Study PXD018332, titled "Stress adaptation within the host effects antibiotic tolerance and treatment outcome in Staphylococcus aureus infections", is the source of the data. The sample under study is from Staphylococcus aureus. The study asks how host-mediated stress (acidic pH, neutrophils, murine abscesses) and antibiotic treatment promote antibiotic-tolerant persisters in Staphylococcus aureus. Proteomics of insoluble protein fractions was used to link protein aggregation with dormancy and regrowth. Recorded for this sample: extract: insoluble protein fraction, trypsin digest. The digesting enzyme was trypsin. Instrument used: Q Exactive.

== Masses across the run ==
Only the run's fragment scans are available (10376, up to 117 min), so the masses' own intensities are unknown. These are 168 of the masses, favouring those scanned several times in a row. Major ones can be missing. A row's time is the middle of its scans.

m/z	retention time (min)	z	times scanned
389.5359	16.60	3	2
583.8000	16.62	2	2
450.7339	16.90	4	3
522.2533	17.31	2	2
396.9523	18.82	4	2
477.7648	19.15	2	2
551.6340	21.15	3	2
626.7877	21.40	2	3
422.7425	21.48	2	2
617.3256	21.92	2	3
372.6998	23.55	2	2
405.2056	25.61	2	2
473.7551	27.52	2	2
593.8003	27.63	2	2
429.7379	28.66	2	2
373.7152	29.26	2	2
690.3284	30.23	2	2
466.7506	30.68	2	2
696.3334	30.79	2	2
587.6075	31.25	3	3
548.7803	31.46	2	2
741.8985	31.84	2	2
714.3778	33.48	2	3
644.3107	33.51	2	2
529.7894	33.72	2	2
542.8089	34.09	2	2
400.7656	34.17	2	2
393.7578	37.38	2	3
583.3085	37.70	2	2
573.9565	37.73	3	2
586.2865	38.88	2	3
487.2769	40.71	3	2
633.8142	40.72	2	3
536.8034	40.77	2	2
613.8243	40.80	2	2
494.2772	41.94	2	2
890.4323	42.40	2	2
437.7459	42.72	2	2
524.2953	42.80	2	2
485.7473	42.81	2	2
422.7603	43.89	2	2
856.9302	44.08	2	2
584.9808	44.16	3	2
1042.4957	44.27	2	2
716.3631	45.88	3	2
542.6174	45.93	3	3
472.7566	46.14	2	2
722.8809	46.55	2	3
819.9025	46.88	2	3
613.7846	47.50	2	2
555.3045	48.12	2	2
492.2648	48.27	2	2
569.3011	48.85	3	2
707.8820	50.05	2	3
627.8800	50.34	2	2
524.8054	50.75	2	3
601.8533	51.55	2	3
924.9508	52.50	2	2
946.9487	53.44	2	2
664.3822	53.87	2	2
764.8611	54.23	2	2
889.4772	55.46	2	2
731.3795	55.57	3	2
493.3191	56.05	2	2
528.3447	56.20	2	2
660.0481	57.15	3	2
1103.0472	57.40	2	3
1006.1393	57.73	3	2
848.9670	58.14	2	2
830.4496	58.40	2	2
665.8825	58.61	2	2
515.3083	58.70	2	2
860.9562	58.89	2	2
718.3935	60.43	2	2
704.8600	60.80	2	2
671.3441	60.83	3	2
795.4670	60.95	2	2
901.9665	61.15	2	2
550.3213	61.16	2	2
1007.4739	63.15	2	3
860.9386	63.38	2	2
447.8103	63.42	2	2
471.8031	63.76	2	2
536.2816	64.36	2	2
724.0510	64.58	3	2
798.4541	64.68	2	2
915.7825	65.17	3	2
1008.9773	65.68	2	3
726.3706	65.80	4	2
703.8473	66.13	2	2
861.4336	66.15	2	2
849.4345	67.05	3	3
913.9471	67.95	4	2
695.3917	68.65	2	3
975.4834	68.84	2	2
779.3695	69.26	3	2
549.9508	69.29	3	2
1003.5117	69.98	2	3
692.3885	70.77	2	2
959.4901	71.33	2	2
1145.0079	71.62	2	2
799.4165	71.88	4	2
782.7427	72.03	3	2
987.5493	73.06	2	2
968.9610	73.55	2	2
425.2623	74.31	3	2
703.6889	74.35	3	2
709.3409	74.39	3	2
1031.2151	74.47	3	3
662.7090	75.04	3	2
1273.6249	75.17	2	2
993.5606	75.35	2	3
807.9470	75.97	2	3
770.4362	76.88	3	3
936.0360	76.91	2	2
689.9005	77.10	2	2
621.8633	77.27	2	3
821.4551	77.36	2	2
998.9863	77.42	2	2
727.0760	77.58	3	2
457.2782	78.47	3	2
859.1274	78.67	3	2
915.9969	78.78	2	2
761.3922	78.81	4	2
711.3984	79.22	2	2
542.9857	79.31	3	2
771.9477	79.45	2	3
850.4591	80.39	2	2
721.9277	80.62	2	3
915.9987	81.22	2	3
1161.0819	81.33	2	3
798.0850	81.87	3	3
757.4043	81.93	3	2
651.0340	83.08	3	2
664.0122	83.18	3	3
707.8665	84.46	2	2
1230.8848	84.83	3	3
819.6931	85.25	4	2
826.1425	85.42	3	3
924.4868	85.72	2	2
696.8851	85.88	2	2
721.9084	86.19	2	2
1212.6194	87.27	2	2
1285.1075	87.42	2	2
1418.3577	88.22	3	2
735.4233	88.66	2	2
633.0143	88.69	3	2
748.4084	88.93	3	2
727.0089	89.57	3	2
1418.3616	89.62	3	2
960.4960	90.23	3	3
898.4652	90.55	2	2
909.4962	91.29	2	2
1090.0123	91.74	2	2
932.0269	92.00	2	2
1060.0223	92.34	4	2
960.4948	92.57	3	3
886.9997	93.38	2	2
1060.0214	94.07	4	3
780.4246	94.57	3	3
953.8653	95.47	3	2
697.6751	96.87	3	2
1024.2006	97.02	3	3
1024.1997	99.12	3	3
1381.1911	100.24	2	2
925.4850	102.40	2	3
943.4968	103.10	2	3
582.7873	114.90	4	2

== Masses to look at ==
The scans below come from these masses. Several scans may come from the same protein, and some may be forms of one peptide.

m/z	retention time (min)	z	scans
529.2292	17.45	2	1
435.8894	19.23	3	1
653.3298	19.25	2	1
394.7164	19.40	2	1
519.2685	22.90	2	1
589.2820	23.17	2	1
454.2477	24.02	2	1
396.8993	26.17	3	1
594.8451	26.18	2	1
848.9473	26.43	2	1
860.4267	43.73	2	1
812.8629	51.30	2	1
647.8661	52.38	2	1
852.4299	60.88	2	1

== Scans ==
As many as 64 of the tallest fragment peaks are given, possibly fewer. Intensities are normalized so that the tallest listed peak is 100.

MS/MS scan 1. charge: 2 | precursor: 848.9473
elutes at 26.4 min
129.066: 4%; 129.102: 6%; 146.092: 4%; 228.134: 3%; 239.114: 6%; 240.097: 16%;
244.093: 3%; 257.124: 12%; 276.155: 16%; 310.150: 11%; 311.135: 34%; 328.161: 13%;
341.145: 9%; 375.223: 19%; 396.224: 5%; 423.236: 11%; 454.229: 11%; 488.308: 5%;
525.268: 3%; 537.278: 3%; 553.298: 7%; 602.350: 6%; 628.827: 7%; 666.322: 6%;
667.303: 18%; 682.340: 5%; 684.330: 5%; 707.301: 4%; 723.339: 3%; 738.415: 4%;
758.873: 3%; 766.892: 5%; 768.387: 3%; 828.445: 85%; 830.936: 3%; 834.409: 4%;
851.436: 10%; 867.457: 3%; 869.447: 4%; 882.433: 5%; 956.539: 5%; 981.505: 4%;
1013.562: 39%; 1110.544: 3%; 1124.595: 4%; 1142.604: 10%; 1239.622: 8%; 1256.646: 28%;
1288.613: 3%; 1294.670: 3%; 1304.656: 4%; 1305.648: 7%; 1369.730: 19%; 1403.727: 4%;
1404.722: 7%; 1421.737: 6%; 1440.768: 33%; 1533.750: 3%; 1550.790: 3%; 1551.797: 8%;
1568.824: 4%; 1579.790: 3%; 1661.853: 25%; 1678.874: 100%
Hits:
  QQALNEGKPENIVEK | 0.99
Protein: Elongation factor Ts (tsf, P64054)
Labelled peaks:
828.445	y7
1013.562	y9
311.135	b3-NH3
1440.768	y13
1256.646	y11
1369.730	y12
375.223	y3
667.303	b6-NH3
276.155	y2
240.097	b2-NH3
328.161	b3
257.124	b2
454.229	internal-PENI
423.236	b4-H2O
310.150	b3-H2O
1142.604	y10
851.436	b8-H2O
341.145	internal-PEN
1551.797	y14-NH3
1239.622	y11-NH3
1305.648	b12-NH3
628.827	y11++
553.298	internal-PENIV
1404.722	b13-NH3
239.114	b2-H2O
602.350	y5
666.322	b6-H2O
1421.737	b13
129.102	y1-H2O
766.892	b14-H2O++
956.539	y8
488.308	y4
684.330	b6
682.340	internal-PENIVE
869.447	b8
1568.824	y14
1403.727	b13-H2O
1124.595	y10-H2O
1304.656	b12-H2O
1533.750	b14-NH3
228.134	internal-LN
537.278	b5-H2O
1550.790	b14
244.093	internal-NE
723.339	b7-H2O

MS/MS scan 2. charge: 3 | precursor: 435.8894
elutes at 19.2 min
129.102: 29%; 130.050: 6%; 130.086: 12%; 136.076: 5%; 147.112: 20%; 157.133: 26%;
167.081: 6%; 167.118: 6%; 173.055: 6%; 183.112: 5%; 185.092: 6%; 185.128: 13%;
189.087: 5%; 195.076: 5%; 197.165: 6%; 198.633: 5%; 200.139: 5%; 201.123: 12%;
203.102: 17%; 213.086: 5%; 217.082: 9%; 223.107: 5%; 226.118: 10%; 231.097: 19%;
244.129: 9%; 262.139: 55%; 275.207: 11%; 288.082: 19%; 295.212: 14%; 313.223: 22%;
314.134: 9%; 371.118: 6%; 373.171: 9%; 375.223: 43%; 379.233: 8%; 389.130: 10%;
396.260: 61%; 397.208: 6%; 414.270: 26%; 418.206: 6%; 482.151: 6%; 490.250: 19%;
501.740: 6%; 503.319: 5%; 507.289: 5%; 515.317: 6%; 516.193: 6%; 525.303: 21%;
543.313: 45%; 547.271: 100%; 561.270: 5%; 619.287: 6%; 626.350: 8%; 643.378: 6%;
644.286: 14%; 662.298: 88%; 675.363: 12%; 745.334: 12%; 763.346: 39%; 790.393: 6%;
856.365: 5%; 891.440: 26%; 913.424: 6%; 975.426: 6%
Hits:
  KALTETDGDIDK | 0.99
Protein: Elongation factor Ts (tsf, P64054)
Labelled peaks:
547.271	y5
662.298	y6
396.260	b4-H2O
262.139	y2
543.313	b5
375.223	y3
763.346	y7
129.102	y1-H2O
157.133	internal-AL-CO
414.270	b4
313.223	b3
525.303	b5-H2O
147.112	y1
490.250	y4
288.082	internal-DGD
231.097	internal-TE
203.102	internal-TE-CO
295.212	b3-H2O
644.286	y6-H2O
185.128	internal-AL
130.086	y1-NH3
745.334	y7-H2O
389.130	internal-TDGD
217.082	internal-TD
373.171	y7-H2O++
244.129	y2-H2O
626.350	b6-H2O
913.424	b9-H2O
515.317	a5
173.055	internal-DG
975.426	y9-H2O
200.139	b2
189.087	internal-TD-CO
213.086	internal-TE-H2O
198.633	b4-H2O++
183.112	b2-NH3

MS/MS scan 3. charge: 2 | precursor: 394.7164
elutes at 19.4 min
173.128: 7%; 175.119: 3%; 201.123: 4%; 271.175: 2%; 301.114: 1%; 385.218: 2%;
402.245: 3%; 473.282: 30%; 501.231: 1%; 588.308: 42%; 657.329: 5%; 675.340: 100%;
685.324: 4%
Hits:
  ISNDAIR | 0.90
  ISDNAIR | 0.05
These differ by one swap of neighbours.
Protein: FemC, factor involved in methicillin resistance / Glutamine synthetase repressor (femC, A0A8G2M7I5)
Labelled peaks, taking the likeliest candidate:
675.340	y6
588.308	y5
173.128	a2
657.329	y6-H2O
201.123	b2
175.119	y1
271.175	y2-NH3
301.114	internal-NDA
501.231	b5

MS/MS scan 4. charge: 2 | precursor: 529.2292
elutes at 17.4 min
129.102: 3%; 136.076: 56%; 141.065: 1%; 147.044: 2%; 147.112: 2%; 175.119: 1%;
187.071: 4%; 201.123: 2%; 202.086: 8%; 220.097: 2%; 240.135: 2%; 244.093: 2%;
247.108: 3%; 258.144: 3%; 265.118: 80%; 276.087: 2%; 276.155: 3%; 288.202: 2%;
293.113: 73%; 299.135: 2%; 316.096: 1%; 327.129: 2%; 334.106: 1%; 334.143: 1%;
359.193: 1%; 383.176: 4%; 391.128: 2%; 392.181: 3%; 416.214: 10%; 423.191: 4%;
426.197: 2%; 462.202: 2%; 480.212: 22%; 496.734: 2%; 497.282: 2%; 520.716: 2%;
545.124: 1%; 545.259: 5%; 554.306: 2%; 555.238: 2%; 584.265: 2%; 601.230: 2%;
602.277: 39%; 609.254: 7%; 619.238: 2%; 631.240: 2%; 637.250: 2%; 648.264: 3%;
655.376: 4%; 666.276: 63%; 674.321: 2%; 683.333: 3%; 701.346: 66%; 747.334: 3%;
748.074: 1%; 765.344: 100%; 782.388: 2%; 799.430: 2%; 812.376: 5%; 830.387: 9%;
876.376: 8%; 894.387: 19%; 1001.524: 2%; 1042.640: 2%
Hits:
  YEVGEGM[+15.9949]EK | 0.99
Protein: Elongation factor Ts (tsf, P64054)
Labelled peaks:
765.344	y7
265.118	a2
293.113	b2
701.346	y7-CH4SO
666.276	y6
136.076	imm. Y
602.277	y6-CH4SO
480.212	y4
894.387	y8
416.214	y4-CH4SO
830.387	y8-CH4SO
876.376	y8-H2O
609.254	y5
545.259	y5-CH4SO
187.071	internal-GE
383.176	y7++
423.191	y3
129.102	y1-H2O
648.264	y6-H2O
747.334	y7-H2O
276.155	y2
258.144	y2-H2O
392.181	b3
462.202	y4-H2O
244.093	internal-GEG
391.128	internal-GEGM[+15.9949]
520.716	p-NH3++
147.112	y1
334.106	internal-EGM[+15.9949]
359.193	y3-CH4SO
316.096	internal-EGM[+15.9949]-H2O

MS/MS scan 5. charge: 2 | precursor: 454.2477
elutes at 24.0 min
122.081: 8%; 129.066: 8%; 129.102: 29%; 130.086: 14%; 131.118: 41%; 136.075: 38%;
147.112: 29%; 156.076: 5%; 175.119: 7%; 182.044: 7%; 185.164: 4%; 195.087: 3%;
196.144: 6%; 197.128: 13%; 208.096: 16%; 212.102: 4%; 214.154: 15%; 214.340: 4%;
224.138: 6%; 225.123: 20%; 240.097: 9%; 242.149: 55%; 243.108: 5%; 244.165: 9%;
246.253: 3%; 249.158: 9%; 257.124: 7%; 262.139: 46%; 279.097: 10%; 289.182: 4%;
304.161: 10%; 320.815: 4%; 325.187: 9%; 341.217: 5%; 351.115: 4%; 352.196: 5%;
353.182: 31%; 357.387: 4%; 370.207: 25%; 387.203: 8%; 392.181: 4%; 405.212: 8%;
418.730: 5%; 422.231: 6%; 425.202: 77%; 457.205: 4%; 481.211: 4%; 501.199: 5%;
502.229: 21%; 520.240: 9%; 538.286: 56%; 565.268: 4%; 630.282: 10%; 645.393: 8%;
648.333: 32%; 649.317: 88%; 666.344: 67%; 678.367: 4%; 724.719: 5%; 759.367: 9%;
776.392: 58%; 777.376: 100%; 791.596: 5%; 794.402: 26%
Hits:
  LQQLYDK | 0.99
Protein: DUF177 domain-containing protein (GAY51_10840, A0A6A9H183)
Labelled peaks:
777.376	y6-NH3
649.317	y5-NH3
425.202	y3
666.344	y5
776.392	y6-H2O
538.286	y4
242.149	b2
262.139	y2
136.075	imm. Y
648.333	y5-H2O
353.182	b3-NH3
129.102	y1-H2O
147.112	y1
794.402	y6
370.207	b3
225.123	b2-NH3
214.154	a2
130.086	y1-NH3
279.097	internal-YD
520.240	internal-QLYD
405.212	internal-QLY
257.124	internal-QQ
224.138	b2-H2O
352.196	b3-H2O
392.181	internal-LYD

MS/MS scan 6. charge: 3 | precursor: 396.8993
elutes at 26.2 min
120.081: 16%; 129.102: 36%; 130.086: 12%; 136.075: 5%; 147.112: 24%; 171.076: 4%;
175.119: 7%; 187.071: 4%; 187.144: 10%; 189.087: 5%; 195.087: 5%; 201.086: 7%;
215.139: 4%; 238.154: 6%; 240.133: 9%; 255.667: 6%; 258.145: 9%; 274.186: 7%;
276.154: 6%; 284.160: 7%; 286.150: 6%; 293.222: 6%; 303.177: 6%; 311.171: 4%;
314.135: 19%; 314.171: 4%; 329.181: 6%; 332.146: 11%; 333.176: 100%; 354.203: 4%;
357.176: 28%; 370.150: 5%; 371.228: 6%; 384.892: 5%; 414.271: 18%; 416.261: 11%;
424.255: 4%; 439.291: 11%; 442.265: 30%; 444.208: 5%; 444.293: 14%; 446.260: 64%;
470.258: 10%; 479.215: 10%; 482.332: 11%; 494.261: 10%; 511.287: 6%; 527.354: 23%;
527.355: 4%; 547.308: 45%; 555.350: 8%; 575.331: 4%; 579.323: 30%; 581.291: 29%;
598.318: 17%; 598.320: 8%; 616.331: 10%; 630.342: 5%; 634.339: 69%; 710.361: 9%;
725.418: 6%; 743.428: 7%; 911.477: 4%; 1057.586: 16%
Hits:
  IKEAISTIGEK | 0.99
Protein: Elongation factor Ts (tsf, P64054)
Labelled peaks:
333.176	y3
634.339	y6
446.260	y4
547.308	y5
129.102	y1-H2O
442.265	b4
147.112	y1
527.354	a5
414.271	a4
1057.586	y10-H2O
130.086	y1-NH3
187.144	internal-TI-CO
616.331	y6-H2O
258.145	y2-H2O
555.350	b5
743.428	b7
201.086	internal-EA
371.228	b3
276.154	y2
725.418	b7-H2O
329.181	internal-KEA
189.087	internal-ST
354.203	b3-NH3
314.171	internal-EAI
171.076	internal-ST-H2O
424.255	b4-H2O
187.071	internal-GE
215.139	internal-TI
311.171	internal-KEA-H2O

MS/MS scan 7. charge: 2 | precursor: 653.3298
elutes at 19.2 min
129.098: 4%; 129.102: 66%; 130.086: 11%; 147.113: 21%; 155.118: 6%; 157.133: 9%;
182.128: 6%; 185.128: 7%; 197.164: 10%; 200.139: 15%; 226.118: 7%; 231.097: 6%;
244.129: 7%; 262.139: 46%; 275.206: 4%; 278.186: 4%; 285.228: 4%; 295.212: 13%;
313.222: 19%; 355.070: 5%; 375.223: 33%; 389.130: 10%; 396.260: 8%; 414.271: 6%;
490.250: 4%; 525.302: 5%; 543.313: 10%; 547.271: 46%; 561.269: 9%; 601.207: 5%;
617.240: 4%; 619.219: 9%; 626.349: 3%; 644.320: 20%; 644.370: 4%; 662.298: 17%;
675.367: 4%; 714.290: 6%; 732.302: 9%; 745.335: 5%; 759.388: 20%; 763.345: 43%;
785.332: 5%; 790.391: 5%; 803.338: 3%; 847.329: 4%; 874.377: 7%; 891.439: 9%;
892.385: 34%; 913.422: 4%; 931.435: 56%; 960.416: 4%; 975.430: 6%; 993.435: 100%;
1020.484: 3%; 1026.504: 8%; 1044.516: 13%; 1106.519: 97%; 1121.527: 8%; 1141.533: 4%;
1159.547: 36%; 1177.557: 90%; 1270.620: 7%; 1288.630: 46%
The same neutral mass as scan 2, in a different charge state and at about the same time. Recurring here: scan 2's b5, y1, y2, y3, y4, y5, y6 and y7.
Hits:
  KALTETDGDIDK | 0.99
Protein: Elongation factor Ts (tsf, P64054)
Labelled peaks:
993.435	y9
1106.519	y10
1177.557	y11
129.102	y1-H2O
931.435	b9
547.271	y5
262.139	y2
763.345	y7
1159.547	b11
892.385	y8
375.223	y3
147.113	y1
644.320	p-H2O++
759.388	b7
313.222	b3
662.298	y6
200.139	b2
1044.516	b10
295.212	b3-H2O
130.086	y1-NH3
389.130	internal-TDGD
543.313	b5
157.133	internal-AL-CO
1026.504	b10-H2O
396.260	b4-H2O
874.377	y8-H2O
244.129	y2-H2O
185.128	internal-AL
414.271	b4
975.430	y9-H2O
182.128	b2-H2O
231.097	internal-TE
525.302	b5-H2O
745.335	y7-H2O
913.422	b9-H2O
1141.533	b11-H2O
490.250	y4
285.228	a3
626.349	b6-H2O

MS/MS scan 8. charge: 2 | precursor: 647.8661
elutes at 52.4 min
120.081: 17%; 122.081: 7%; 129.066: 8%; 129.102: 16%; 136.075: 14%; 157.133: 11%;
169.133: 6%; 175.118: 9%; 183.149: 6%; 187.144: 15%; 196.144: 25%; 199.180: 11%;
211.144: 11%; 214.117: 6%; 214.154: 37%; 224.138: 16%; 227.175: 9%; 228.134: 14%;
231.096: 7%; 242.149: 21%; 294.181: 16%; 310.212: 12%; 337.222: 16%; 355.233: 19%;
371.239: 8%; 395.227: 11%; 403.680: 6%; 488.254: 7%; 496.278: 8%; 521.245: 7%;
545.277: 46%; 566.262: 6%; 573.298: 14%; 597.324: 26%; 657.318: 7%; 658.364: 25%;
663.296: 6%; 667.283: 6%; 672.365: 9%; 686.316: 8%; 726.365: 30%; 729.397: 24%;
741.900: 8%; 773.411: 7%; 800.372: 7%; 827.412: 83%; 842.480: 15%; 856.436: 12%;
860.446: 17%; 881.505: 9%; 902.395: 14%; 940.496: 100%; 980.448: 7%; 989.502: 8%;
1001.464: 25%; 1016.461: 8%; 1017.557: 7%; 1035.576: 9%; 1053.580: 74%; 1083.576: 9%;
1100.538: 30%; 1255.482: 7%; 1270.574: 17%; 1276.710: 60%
Hits:
  QLILTETTTFK | 0.99
Protein: Copper-exporting P-type ATPase (G0X96_07970, A0A6G4J2T4)
Labelled peaks:
940.496	y8
827.412	y7
1053.580	y9
214.154	a2
726.365	y6
597.324	y5
242.149	b2
355.233	b3
120.081	imm. F
337.222	b3-H2O
224.138	b2-H2O
294.181	y2
129.102	y1-H2O
199.180	internal-LI-CO
395.227	y3
227.175	internal-LI
1035.576	y9-H2O
496.278	y4
231.096	internal-TE

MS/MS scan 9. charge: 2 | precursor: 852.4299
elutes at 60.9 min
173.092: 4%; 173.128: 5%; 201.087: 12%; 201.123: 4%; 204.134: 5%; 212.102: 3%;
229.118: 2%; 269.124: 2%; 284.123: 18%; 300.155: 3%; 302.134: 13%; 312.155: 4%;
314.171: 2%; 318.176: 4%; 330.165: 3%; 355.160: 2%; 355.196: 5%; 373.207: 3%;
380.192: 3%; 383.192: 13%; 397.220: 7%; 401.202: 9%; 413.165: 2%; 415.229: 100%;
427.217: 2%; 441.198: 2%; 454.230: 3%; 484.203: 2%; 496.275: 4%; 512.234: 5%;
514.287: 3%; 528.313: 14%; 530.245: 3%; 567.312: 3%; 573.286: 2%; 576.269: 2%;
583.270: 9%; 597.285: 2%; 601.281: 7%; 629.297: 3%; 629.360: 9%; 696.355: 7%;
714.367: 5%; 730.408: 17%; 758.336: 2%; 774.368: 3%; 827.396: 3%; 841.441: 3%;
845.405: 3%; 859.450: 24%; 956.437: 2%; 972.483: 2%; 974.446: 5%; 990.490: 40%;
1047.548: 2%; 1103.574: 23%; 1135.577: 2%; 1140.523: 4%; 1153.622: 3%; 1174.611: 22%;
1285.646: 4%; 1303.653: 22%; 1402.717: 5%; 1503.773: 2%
Hits:
  AETVEALMETTLPNGK | 0.99
Protein: Elongation factor Ts (tsf, P64054)
Labelled peaks:
415.229	y4
990.490	y9
859.450	y8
1103.574	y10
1174.611	y11
1303.653	y12
284.123	b3-H2O
730.408	y7
528.313	y5
302.134	b3
383.192	b4-H2O
201.087	b2
629.360	y6
583.270	b6-H2O
401.202	b4
601.281	b6
696.355	b7-H2O
397.220	y4-H2O
204.134	y2
173.128	internal-TV-CO
714.367	b7
512.234	b5-H2O
1402.717	y13
974.446	b9
201.123	internal-TV
173.092	a2
312.155	internal-ETV-H2O
1285.646	y12-H2O
318.176	y3
300.155	internal-VEA
530.245	b5
845.405	b8
827.396	b8-H2O
330.165	internal-ETV
212.102	internal-PN
841.441	y8-H2O
373.207	a4
269.124	internal-PNG
956.437	b9-H2O
573.286	a6
314.171	internal-EAL
972.483	y9-H2O
229.118	internal-VE
1503.773	y14

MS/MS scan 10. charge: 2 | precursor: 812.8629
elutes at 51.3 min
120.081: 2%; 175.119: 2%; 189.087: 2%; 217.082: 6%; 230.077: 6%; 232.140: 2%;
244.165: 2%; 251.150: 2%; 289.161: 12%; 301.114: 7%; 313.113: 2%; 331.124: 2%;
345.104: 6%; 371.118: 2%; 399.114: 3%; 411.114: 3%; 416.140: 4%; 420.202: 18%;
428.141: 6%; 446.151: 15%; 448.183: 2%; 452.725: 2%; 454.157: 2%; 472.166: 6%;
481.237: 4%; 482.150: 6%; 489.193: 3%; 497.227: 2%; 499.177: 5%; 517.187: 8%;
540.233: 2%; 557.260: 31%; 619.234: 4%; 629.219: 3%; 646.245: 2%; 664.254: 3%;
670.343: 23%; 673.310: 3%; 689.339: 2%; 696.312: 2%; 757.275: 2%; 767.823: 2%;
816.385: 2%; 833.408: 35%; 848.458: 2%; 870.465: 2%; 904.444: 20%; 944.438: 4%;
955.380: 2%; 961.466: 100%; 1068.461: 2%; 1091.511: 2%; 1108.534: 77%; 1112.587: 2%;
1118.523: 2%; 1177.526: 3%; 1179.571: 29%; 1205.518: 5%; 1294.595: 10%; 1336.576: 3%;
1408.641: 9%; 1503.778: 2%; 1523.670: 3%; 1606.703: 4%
Hits:
  TDNDAFGAYLHMGGR | 0.99
Protein: Elongation factor Ts (tsf, P64054)
Labelled peaks:
961.466	y9
1108.534	y10
833.408	y7
557.260	y5
1179.571	y11
670.343	y6
904.444	y8
420.202	y4
446.151	b4
289.161	y3
1294.595	y12
1408.641	y13
517.187	b5
301.114	internal-NDA
230.077	internal-DN
428.141	b4-H2O
217.082	b2
345.104	internal-DND
499.177	b5-H2O
1205.518	b11
481.237	y9++
944.438	y9-NH3
416.140	internal-DNDA
664.254	b6
1523.670	y14
1177.526	a11
489.193	a5
448.183	internal-NDAF
955.380	b9
313.113	b3-H2O
120.081	imm. F
175.119	y1
646.245	b6-H2O
1091.511	y10-NH3
331.124	b3
189.087	a2
816.385	y7-NH3
540.233	y5-NH3
232.140	y2
696.312	y13-NH3++
251.150	internal-LH
1068.461	b10
452.725	y8++

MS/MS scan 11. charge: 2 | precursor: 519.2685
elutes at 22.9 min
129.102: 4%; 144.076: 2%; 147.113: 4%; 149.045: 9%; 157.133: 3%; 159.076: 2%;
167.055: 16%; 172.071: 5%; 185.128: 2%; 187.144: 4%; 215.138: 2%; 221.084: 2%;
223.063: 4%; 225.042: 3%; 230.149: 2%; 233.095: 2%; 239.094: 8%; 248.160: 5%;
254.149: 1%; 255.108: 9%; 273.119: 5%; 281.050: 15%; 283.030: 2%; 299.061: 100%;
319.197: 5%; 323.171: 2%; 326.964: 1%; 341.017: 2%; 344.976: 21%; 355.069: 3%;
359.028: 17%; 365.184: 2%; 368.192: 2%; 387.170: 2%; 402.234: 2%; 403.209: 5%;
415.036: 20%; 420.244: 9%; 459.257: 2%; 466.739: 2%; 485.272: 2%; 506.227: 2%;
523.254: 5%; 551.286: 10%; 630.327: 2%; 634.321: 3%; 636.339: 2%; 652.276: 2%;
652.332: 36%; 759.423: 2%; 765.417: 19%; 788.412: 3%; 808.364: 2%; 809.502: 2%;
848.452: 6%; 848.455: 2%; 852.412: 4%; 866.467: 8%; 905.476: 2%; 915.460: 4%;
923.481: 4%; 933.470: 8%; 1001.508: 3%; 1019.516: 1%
Hits:
  NGTITMTATK | 0.99
Protein: Copper-exporting P-type ATPase (G0X96_07970, A0A6G4J2T4)
Labelled peaks:
652.332	y6
765.417	y7
551.286	y5
255.108	b3-H2O
420.244	y4
866.467	y8
319.197	y3
172.071	b2
273.119	b3
248.160	y2
129.102	y1-H2O
147.113	y1
923.481	y9
634.321	y6-H2O
905.476	y9-H2O
848.455	y8-H2O
144.076	a2
230.149	y2-H2O
402.234	y4-H2O
368.192	b4-H2O

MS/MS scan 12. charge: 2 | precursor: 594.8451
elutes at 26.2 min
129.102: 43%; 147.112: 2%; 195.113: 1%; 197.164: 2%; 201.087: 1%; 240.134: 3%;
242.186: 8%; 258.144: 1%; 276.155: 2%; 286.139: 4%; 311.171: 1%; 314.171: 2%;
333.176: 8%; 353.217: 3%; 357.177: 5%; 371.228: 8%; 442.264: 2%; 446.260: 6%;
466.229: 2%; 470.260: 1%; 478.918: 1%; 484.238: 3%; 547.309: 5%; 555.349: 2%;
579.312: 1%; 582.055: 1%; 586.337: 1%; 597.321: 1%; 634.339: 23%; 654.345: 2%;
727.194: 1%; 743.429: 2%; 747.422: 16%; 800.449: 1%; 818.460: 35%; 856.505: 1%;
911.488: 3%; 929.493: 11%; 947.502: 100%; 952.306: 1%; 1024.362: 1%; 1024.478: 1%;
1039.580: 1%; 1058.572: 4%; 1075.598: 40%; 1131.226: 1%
The same neutral mass as scan 6, at another charge and at about the same time. Recurring here: scan 6's b5, b7, y1, y2, y3, y4, y5 and y6.
Hits:
  IKEAISTIGEK | 0.99
Protein: Elongation factor Ts (tsf, P64054)
Labelled peaks:
947.502	y9
129.102	y1-H2O
1075.598	y10
818.460	y8
634.339	y6
747.422	y7
929.493	y9-H2O
371.228	b3
242.186	b2
333.176	y3
446.260	y4
547.309	y5
1058.572	y10-NH3
353.217	b3-H2O
442.264	b4
555.349	b5
743.429	b7
147.112	y1
276.155	y2
314.171	internal-EAI
800.449	y8-H2O
258.144	y2-H2O
856.505	b8
201.087	internal-EA
586.337	p-NH3++

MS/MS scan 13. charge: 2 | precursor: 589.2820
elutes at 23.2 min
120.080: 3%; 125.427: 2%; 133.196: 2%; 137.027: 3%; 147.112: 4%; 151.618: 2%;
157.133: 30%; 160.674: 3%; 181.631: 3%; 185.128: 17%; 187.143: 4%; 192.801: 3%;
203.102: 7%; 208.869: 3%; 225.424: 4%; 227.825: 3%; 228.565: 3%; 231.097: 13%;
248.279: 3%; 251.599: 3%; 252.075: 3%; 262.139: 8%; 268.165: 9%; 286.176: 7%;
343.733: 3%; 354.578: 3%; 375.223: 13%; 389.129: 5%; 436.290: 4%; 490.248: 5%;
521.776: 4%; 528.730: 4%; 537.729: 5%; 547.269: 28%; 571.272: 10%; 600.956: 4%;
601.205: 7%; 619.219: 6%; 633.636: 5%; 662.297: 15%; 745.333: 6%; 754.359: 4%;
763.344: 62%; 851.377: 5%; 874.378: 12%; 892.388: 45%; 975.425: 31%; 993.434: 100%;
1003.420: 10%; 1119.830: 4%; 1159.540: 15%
Compared with scan 7, the neutral mass is about 128.10 Da lighter. The peaks in common include scan 7's y2, y3, y4, y5, y6, y7, y8 and y9. Moved by the same mass: scan 7's b3 to 185.128 (b2 here), b4 to 286.176 (b3 here).
Hits:
  ALTETDGDIDK | 0.99
Protein: Elongation factor Ts (tsf, P64054)
Labelled peaks:
993.434	y9
763.344	y7
892.388	y8
975.425	y9-H2O
157.133	a2
547.269	y5
185.128	b2
662.297	y6
231.097	internal-TE
375.223	y3
874.378	y8-H2O
268.165	b3-H2O
262.139	y2
203.102	internal-TE-CO
286.176	b3
745.333	y7-H2O
389.129	internal-TDGD
490.248	y4
147.112	y1

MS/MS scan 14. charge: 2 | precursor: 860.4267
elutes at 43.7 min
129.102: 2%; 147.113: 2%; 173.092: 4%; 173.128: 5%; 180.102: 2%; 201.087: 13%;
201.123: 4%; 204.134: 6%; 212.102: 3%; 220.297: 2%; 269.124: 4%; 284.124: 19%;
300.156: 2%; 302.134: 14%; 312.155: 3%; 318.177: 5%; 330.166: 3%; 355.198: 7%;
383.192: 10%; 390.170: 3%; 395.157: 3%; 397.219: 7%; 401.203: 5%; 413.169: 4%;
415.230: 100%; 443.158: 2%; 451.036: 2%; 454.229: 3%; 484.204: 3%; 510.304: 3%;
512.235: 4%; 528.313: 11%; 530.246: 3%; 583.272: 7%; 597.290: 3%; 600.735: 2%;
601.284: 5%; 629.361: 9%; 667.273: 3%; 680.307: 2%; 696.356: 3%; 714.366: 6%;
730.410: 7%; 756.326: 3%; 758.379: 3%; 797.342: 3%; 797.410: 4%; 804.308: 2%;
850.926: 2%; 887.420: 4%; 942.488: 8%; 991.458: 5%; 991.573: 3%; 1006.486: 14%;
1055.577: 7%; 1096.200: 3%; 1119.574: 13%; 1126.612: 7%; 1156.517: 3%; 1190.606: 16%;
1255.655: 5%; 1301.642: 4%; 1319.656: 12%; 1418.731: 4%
Against scan 9, this peptide measures about 15.99 Da heavier. Recurring here: scan 9's b6, b7, y2, y3, y4, y5, y6 and y7. Shifted by that mass: that scan's y9 to 1006.486, y10 to 1119.574, y11 to 1190.606, y12 to 1319.656, y13 to 1418.731.
Hits:
  AETVEALM[+15.9949]ETTLPNGK | 0.99
Protein: Elongation factor Ts (tsf, P64054)
Labelled peaks:
415.230	y4
284.124	b3-H2O
1190.606	y11
1006.486	y9
302.134	b3
201.087	b2
1119.574	y10
1319.656	y12
528.313	y5
383.192	b4-H2O
629.361	y6
942.488	y9-CH4SO
397.219	y4-H2O
730.410	y7
583.272	b6-H2O
1126.612	y11-CH4SO
1055.577	y10-CH4SO
204.134	y2
714.366	b7
318.177	y3
173.128	internal-TV-CO
601.284	b6
401.203	b4
1255.655	y12-CH4SO
269.124	internal-PNG
173.092	a2
512.235	b5-H2O
201.123	internal-TV
1418.731	y13
1301.642	y12-H2O
530.246	b5
312.155	internal-ETV-H2O
390.170	internal-LM[+15.9949]E
696.356	b7-H2O
330.166	internal-ETV
212.102	internal-PN
129.102	y1-H2O
300.156	internal-VEA
147.113	y1

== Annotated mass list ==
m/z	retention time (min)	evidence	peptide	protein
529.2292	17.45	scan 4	YEVGEGM[+15.9949]EK	tsf
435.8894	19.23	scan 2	KALTETDGDIDK	tsf
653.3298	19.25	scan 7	KALTETDGDIDK	tsf
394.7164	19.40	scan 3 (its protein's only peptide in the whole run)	ISNDAIR	femC (rests on one peptide)
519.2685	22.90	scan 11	NGTITMTATK	Copper-exporting P-type ATPase (A0A6G4J2T4)
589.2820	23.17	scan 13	ALTETDGDIDK	tsf
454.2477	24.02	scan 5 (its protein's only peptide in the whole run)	LQQLYDK	DUF177 domain-containing protein (A0A6A9H183) (rests on one peptide)
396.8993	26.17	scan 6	IKEAISTIGEK	tsf
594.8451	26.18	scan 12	IKEAISTIGEK	tsf
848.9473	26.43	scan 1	QQALNEGKPENIVEK	tsf
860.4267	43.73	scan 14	AETVEALM[+15.9949]ETTLPNGK	tsf
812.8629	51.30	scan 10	TDNDAFGAYLHMGGR	tsf
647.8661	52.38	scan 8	QLILTETTTFK	Copper-exporting P-type ATPase (A0A6G4J2T4)
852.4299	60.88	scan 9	AETVEALMETTLPNGK	tsf

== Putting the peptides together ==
- Scans 1, 2, 4, 6, 7, 9, 10, 12, 13 and 14: 7 peptides of Elongation factor Ts (tsf, P64054). These scans cover residues 25-36, 105-120, 126-136, 148-162, 212-226 and 271-279 of its 293 residues.
- Scans 8 and 11: 2 peptides of Copper-exporting P-type ATPase (G0X96_07970, A0A6G4J2T4). These scans cover residues 368-377 and 543-553 of its 802 residues.